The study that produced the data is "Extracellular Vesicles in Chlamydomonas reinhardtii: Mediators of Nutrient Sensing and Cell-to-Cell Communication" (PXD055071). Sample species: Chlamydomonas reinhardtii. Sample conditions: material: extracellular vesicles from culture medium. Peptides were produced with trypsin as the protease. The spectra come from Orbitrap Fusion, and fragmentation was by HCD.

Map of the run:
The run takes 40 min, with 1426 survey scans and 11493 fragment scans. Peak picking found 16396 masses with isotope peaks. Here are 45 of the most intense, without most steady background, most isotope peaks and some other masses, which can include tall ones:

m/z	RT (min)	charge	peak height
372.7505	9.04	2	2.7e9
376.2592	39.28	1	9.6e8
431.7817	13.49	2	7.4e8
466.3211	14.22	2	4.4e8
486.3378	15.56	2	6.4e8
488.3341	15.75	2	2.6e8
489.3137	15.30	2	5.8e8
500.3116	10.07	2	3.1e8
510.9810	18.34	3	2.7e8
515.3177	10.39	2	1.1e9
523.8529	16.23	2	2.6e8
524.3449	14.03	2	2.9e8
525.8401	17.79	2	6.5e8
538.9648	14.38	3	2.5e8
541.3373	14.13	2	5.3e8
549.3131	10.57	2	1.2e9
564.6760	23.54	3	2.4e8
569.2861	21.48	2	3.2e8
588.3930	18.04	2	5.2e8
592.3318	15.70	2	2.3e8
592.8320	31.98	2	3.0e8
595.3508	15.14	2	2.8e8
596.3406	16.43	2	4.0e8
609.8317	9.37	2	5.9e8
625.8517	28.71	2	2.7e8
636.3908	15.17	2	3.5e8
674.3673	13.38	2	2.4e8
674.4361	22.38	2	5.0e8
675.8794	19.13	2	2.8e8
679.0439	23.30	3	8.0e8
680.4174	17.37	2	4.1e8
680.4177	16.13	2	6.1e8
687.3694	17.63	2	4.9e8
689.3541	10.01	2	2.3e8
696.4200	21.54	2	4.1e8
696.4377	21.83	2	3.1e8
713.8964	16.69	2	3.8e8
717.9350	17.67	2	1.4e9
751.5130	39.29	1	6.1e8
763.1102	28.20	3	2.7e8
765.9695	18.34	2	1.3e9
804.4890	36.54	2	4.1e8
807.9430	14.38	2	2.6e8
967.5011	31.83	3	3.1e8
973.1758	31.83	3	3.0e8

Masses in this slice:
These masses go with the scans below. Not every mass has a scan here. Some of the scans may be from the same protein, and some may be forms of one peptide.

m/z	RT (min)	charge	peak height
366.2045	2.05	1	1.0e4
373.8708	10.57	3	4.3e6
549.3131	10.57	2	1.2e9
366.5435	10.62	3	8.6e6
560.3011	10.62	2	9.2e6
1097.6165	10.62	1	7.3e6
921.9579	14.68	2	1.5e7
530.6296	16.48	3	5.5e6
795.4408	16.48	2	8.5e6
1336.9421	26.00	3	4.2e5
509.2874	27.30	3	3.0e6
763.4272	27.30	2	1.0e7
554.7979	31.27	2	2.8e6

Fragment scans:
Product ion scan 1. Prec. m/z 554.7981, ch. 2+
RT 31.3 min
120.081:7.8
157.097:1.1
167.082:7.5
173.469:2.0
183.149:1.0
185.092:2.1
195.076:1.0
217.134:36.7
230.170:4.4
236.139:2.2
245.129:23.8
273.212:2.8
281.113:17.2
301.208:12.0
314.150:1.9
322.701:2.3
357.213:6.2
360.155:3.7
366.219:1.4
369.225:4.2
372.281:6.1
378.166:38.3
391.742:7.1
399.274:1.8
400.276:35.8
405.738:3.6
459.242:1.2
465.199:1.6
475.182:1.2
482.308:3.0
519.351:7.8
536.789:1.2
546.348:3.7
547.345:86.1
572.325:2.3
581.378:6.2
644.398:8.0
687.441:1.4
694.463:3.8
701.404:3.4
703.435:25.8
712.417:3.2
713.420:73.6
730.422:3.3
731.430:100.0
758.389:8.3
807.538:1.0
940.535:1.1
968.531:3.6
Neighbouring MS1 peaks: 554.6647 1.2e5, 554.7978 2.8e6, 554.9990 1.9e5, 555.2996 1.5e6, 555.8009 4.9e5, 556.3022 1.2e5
Possible sequences:
* (tmt)-AVFPSPFD (firm)
Protein: Cell wall glycoprotein GP2 (gp2, A1KR25)
Annotation: 120.081 (imm(F)), 157.097 (internal PS-CO), 167.082 (internal PS-H2O), 185.092 (internal PS), 217.134 (internal FP-CO), 230.170 (tag ion), 245.129 (internal FP), 273.212 (a1), 281.113 (y2), 301.208 (b1), 360.155 (y3-H2O), 372.281 (a2), 378.166 (y3), 400.276 (b2), 465.199 (y4), 519.351 (a3), 547.345 (b3), 644.398 (b4), 703.435 (a5), 713.420 (b5-H2O), 731.430 (b5)

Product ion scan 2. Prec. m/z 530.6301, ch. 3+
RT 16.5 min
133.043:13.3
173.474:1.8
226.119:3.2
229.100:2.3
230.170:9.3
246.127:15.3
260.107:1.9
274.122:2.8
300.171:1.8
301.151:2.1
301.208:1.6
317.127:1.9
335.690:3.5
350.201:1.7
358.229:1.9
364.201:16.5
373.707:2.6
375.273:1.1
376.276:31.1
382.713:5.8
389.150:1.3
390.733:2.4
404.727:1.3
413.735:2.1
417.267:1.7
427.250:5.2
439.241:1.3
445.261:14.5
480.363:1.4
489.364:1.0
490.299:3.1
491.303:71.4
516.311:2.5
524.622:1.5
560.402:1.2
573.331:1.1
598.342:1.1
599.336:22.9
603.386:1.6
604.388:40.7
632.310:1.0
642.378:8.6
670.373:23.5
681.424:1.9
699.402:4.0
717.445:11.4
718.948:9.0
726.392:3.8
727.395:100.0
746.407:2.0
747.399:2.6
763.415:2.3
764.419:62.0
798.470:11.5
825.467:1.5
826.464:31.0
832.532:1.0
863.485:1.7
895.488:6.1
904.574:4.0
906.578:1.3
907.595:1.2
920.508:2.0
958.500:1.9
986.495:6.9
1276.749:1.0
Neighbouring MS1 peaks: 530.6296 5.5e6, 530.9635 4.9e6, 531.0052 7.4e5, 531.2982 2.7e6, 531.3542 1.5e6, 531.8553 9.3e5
Possible sequences:
* (tmt)-AGSPGAGVC(cam)IDK(tmt) (firm)
Protein: Cell wall glycoprotein GP2 (gp2, A1KR25)
Annotation: 133.043 (imm(C(cam))), 226.119 (internal PGA), 230.170 (tag ion), 246.127 (internal C(cam)I-CO), 260.107 (internal VC(cam)), 274.122 (internal C(cam)I), 301.208 (b1), 317.127 (internal GVC(cam)), 358.229 (b2), 373.707 (y4-H2O^2), 376.276 (y1), 382.713 (y4^2), 389.150 (internal C(cam)ID), 417.267 (a3), 427.250 (b3-H2O), 445.261 (b3), 491.303 (y2), 524.622 (prec-H2O^3), 599.336 (b5), 604.388 (y3), 642.378 (a6), 670.373 (b6), 699.402 (a7), 727.395 (b7), 746.407 (y4-H2O), 764.419 (y4), 798.470 (a8), 826.464 (b8), 863.485 (y5), 920.508 (y6), 958.500 (a9), 986.495 (b9)

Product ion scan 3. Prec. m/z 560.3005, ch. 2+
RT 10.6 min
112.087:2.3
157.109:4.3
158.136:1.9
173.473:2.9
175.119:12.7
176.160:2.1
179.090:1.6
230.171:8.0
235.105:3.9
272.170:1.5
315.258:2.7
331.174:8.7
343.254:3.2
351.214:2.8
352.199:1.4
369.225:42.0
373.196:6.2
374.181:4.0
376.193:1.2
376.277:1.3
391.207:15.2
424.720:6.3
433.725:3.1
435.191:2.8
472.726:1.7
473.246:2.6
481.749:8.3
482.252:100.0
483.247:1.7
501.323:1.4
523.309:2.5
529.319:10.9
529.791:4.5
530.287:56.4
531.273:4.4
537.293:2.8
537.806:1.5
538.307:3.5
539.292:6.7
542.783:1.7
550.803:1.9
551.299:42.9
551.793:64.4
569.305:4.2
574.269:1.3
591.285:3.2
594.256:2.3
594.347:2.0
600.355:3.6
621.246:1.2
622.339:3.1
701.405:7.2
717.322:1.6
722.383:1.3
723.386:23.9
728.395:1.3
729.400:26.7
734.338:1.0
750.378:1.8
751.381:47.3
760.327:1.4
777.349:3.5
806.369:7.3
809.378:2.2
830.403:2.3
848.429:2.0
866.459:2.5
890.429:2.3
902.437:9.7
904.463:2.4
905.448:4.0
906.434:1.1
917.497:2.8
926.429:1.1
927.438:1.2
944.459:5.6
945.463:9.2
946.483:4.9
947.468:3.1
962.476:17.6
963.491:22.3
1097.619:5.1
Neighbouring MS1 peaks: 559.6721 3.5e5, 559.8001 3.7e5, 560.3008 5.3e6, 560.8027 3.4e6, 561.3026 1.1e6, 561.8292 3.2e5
Possible sequences:
* (tmt)-IGEAEPPR plus a sodium ion in place of a proton (+21.982 Da), site not determined (good)
Protein: Cell wall glycoprotein GP2 (gp2, A1KR25)
Annotation: 112.087 (imm(R-NH3)), 157.109 (y1-H2O), 175.119 (y1), 230.171 (tag ion), 272.170 (y2), 315.258 (a1), 343.254 (b1), 351.214 (y3-H2O), 352.199 (y3-NH3), 369.225 (y3), 523.309 (a3), 551.299 (b3), 551.793 (prec-NH3^2), 569.305 (y5), 622.339 (b4), 723.386 (a5), 751.381 (b5), 760.327 (y7-NH3), 777.349 (y7), 848.429 (b6)

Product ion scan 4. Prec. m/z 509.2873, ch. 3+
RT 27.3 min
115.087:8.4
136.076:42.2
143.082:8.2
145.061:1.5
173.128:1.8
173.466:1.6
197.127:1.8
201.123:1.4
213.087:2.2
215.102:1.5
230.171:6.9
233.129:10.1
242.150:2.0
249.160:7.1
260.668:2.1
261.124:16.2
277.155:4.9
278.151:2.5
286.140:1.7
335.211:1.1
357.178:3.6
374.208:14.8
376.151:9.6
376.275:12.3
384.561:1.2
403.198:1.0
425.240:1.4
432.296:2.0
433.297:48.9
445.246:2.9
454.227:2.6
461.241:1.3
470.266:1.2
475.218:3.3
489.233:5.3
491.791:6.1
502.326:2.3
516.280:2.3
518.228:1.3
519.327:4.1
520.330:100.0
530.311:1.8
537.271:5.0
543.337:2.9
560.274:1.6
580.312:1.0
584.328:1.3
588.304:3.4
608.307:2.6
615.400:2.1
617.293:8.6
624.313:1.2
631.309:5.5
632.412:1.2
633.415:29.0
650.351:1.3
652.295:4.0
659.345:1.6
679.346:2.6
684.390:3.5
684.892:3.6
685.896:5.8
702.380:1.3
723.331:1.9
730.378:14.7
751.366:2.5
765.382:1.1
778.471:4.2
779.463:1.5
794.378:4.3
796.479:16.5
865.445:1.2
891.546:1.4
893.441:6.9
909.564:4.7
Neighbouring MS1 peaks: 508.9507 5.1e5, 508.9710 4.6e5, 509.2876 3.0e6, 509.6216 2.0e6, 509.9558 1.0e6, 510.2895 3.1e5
Possible sequences:
* AAVDPYLYLSGK(tmt) (firm)
Protein: Cell wall glycoprotein GP2 (gp2, A1KR25)
Annotation: 115.087 (a2), 136.076 (imm(Y)), 143.082 (b2), 145.061 (internal SG), 173.128 (internal LS-CO), 201.123 (internal LS), 213.087 (internal DP), 215.102 (internal VD), 230.171 (tag ion), 233.129 (internal PY-CO), 242.150 (b3), 249.160 (internal YL-CO), 260.668 (y3^2), 261.124 (internal PY), 277.155 (internal YL), 286.140 (internal AVD), 357.178 (b4), 374.208 (internal PYL), 376.151 (internal DPY), 376.275 (y1), 433.297 (y2), 454.227 (b5), 475.218 (internal VDPY), 489.233 (internal DPYL), 520.330 (y3), 537.271 (internal PYLY), 615.400 (y4-H2O), 617.293 (b6), 633.415 (y4), 650.351 (internal PYLYL), 702.380 (a7), 730.378 (b7), 778.471 (y5-H2O), 796.479 (y5), 865.445 (a8), 891.546 (y6-H2O), 893.441 (b8), 909.564 (y6)

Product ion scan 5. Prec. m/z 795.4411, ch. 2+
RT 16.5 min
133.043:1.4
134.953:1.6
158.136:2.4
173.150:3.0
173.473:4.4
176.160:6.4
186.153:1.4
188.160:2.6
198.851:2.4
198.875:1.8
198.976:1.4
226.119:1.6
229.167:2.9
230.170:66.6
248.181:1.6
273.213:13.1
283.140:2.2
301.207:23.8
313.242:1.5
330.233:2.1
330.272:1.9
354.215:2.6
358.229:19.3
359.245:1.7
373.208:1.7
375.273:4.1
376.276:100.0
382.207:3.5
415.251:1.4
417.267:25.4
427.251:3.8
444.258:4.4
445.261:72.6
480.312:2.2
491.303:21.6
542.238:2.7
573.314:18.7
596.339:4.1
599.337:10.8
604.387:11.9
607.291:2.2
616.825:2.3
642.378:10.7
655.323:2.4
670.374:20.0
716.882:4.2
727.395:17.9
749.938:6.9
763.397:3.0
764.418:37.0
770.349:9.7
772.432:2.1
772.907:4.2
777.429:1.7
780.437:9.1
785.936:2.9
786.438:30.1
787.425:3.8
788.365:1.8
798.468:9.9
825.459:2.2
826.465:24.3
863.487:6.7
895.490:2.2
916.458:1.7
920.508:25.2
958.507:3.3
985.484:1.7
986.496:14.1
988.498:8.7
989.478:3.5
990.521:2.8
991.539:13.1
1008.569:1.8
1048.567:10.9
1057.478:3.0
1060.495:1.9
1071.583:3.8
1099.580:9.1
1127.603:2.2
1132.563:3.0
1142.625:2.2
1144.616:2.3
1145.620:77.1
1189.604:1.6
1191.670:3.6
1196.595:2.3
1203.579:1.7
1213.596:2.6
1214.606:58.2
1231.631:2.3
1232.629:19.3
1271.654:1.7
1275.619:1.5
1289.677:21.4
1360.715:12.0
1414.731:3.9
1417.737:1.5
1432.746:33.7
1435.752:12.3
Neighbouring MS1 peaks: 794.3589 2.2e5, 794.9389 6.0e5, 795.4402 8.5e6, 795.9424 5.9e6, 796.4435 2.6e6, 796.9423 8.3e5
Same neutral mass as scan 2, at another charge and at about the same time. Shared peaks include scan 2's b8, b9, y1, y2, y3, y4, y5 and y6.
Possible sequences:
* (tmt)-AGSPGAGVC(cam)IDK(tmt) (firm)
Protein: Cell wall glycoprotein GP2 (gp2, A1KR25)
Annotation: 133.043 (imm(C(cam))), 226.119 (internal PGA), 230.170 (tag ion), 273.213 (a1), 283.140 (internal PGAG), 301.207 (b1), 330.233 (a2), 358.229 (b2), 376.276 (y1), 382.207 (internal PGAGV), 417.267 (a3), 427.251 (b3-H2O), 445.261 (b3), 491.303 (y2), 542.238 (internal PGAGVC(cam)), 573.314 (y9^2), 599.337 (b5), 604.387 (y3), 616.825 (y10^2), 642.378 (a6), 670.374 (b6), 727.395 (b7), 764.418 (y4), 786.438 (prec-H2O^2), 798.468 (a8), 826.465 (b8), 863.487 (y5), 920.508 (y6), 986.496 (b9), 991.539 (y7), 1048.567 (y8), 1071.583 (a10), 1099.580 (b10), 1127.603 (y9-H2O), 1145.620 (y9), 1196.595 (b11-H2O), 1214.606 (b11), 1271.654 (y11-H2O), 1289.677 (y11)

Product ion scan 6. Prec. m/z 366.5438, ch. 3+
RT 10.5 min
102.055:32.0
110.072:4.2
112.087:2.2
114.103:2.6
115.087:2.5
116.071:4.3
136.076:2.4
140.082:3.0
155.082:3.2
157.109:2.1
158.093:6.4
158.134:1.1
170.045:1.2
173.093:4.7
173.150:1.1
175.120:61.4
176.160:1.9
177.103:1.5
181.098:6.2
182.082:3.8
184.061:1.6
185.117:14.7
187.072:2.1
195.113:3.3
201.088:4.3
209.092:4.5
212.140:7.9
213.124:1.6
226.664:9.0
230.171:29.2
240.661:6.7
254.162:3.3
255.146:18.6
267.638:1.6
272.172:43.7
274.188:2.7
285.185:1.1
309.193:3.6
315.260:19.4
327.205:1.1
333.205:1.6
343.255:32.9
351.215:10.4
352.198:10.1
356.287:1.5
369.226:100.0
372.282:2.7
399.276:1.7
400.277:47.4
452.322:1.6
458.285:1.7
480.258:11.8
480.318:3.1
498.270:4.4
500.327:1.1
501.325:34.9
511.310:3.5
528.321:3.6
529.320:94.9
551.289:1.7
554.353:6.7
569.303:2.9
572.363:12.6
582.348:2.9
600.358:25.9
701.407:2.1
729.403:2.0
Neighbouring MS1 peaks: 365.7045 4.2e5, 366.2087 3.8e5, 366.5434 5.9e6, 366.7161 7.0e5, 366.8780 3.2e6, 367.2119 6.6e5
Against scan 3, this peptide measures about 21.98 Da lighter. Recurring here: that scan's b1, y1, y2, y3 and y5. Shifted by that mass: that scan's b3 to 529.320, b4 to 600.358, b5 to 729.403.
Possible sequences:
* (tmt)-IGEAEPPR (firm)
Protein: Cell wall glycoprotein GP2 (gp2, A1KR25)
Annotation: 102.055 (imm(E)), 112.087 (imm(R-NH3)), 157.109 (y1-H2O), 158.093 (y1-NH3), 173.093 (internal EA-CO), 175.120 (y1), 185.117 (y3^2), 187.072 (internal GE), 195.113 (internal PP), 201.088 (internal EA), 230.171 (tag ion), 254.162 (y2-H2O), 255.146 (y2-NH3), 272.172 (y2), 315.260 (a1), 343.255 (b1), 351.215 (y3-H2O), 352.198 (y3-NH3), 369.226 (y3), 372.282 (a2), 400.277 (b2), 480.258 (y4-H2O), 498.270 (y4), 501.325 (a3), 511.310 (b3-H2O), 529.320 (b3), 569.303 (y5), 572.363 (a4), 582.348 (b4-H2O), 600.358 (b4), 701.407 (a5), 729.403 (b5)

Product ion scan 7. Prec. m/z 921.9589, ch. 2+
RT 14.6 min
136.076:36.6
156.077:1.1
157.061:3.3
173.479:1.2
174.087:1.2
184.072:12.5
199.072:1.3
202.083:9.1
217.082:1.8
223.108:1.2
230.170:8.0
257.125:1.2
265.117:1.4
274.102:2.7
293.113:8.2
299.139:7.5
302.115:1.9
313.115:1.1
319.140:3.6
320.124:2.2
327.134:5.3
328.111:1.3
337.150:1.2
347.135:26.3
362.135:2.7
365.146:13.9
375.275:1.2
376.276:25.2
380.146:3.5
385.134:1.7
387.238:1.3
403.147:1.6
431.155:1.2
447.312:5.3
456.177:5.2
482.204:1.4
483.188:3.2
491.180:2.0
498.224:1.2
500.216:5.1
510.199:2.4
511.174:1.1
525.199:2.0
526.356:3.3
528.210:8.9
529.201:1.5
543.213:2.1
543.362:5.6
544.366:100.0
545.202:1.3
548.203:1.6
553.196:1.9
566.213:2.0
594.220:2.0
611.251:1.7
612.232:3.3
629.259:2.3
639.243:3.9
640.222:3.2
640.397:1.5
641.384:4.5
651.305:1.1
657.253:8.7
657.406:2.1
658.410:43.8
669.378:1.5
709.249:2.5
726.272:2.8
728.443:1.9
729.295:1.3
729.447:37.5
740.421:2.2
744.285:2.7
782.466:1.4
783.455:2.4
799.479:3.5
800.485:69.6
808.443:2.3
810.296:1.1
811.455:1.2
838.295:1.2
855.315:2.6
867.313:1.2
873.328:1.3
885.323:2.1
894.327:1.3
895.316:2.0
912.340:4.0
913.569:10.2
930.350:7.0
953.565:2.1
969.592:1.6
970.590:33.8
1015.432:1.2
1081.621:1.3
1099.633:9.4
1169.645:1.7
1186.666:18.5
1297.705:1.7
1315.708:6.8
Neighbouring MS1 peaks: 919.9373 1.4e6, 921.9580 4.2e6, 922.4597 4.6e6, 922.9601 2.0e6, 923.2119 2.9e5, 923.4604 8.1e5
Possible sequences: none found

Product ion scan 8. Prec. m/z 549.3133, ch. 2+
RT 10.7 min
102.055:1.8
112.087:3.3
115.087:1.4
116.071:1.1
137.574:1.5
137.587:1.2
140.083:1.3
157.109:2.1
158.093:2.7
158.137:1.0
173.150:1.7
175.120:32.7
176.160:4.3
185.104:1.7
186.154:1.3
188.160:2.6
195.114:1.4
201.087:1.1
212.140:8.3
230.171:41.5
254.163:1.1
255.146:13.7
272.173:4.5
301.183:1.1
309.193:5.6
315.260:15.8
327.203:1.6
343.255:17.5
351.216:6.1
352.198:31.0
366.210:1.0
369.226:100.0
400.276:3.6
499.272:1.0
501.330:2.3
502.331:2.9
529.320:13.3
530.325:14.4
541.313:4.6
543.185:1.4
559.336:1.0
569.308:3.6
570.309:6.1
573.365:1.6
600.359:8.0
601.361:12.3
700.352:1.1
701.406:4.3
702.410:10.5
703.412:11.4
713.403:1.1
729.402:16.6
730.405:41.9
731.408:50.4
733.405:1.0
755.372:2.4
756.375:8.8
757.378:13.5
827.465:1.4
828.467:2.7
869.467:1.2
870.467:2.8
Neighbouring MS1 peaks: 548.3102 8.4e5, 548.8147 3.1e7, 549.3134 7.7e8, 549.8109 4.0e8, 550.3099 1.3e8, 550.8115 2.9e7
Same neutral mass as scan 6, at another charge and at about the same time. Recurring here: scan 6's b2, b3, b4, b5, y1, y2, y3 and y5.
Possible sequences:
* (tmt)-IGEAEPPR (firm)
Protein: Cell wall glycoprotein GP2 (gp2, A1KR25)
Annotation: 102.055 (imm(E)), 112.087 (imm(R-NH3)), 157.109 (y1-H2O), 158.093 (y1-NH3), 175.120 (y1), 195.114 (internal PP), 201.087 (internal EA), 230.171 (tag ion), 254.163 (y2-H2O), 255.146 (y2-NH3), 272.173 (y2), 315.260 (a1), 343.255 (b1), 351.216 (y3-H2O), 352.198 (y3-NH3), 369.226 (y3), 400.276 (b2), 501.330 (a3), 529.320 (b3), 569.308 (y5), 600.359 (b4), 701.406 (a5), 729.402 (b5), 755.372 (y7)

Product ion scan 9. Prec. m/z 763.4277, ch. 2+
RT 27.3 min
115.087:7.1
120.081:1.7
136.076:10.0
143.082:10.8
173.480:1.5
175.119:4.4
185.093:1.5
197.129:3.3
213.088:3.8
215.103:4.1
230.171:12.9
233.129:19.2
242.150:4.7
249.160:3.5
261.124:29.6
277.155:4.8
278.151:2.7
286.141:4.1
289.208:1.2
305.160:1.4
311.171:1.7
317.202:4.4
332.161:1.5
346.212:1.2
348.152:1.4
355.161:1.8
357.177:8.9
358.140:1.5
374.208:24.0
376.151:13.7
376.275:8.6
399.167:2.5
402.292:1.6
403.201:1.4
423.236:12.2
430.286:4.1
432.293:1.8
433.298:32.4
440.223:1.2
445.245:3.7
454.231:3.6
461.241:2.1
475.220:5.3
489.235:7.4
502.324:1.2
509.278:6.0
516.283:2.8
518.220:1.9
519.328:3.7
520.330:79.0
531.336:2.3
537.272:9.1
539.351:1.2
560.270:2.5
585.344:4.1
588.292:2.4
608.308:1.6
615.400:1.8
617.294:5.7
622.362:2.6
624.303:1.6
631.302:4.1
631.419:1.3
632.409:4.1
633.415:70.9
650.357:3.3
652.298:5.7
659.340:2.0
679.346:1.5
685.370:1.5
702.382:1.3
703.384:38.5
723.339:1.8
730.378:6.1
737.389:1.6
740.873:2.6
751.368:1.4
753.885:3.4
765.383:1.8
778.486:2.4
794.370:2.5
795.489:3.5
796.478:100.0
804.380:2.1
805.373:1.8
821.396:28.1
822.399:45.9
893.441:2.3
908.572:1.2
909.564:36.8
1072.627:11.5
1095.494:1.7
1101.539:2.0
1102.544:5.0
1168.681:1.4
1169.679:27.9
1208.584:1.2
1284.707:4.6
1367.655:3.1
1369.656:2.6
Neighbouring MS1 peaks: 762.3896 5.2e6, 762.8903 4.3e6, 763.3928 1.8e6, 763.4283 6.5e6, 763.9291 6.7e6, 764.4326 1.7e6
The same neutral mass as scan 4, at another charge and at about the same time. The peaks in common include scan 4's b7, b8, y1, y2, y3, y4, y5 and y6.
Possible sequences:
* AAVDPYLYLSGK(tmt) (firm)
Protein: Cell wall glycoprotein GP2 (gp2, A1KR25)
Annotation: 115.087 (a2), 136.076 (imm(Y)), 143.082 (b2), 185.093 (internal DP-CO), 213.088 (internal DP), 215.103 (internal VD), 230.171 (tag ion), 233.129 (internal PY-CO), 242.150 (b3), 249.160 (internal YL-CO), 261.124 (internal PY), 277.155 (internal YL), 286.141 (internal AVD), 357.177 (b4), 374.208 (internal PYL), 376.151 (internal DPY), 376.275 (y1), 433.298 (y2), 440.223 (internal YLY), 454.231 (b5), 475.220 (internal VDPY), 489.235 (internal DPYL), 502.324 (y3-H2O), 520.330 (y3), 537.272 (internal PYLY), 585.344 (y8^2), 615.400 (y4-H2O), 617.294 (b6), 633.415 (y4), 650.357 (internal PYLYL), 702.382 (a7), 730.378 (b7), 737.389 (internal PYLYLS), 796.478 (y5), 893.441 (b8), 909.564 (y6), 1072.627 (y7), 1169.679 (y8), 1284.707 (y9)

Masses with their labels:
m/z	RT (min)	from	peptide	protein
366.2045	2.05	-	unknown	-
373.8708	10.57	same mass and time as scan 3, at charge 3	(tmt)-IGEAEPPR and a sodium ion in place of a proton (+21.982 Da), position not fixed by the fragments	gp2
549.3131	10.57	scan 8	(tmt)-IGEAEPPR	gp2
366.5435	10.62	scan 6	(tmt)-IGEAEPPR	gp2
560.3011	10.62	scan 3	(tmt)-IGEAEPPR with a sodium ion in place of a proton (+21.982 Da); the site is not settled	gp2
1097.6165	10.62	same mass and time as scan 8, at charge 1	(tmt)-IGEAEPPR	gp2
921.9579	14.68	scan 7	unknown	-
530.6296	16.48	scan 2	(tmt)-AGSPGAGVC(cam)IDK(tmt)	gp2
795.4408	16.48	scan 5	(tmt)-AGSPGAGVC(cam)IDK(tmt)	gp2
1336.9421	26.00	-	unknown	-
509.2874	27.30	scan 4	AAVDPYLYLSGK(tmt)	gp2
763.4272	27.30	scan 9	AAVDPYLYLSGK(tmt)	gp2
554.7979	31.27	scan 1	(tmt)-AVFPSPFD	gp2

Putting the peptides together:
- Scans 1, 2, 3, 4, 5, 6, 8 and 9: 4 peptides of Cell wall glycoprotein GP2 (gp2, A1KR25). These scans cover residues 1178-1185, 1190-1197 and 1200-1223 of its 1226 residues.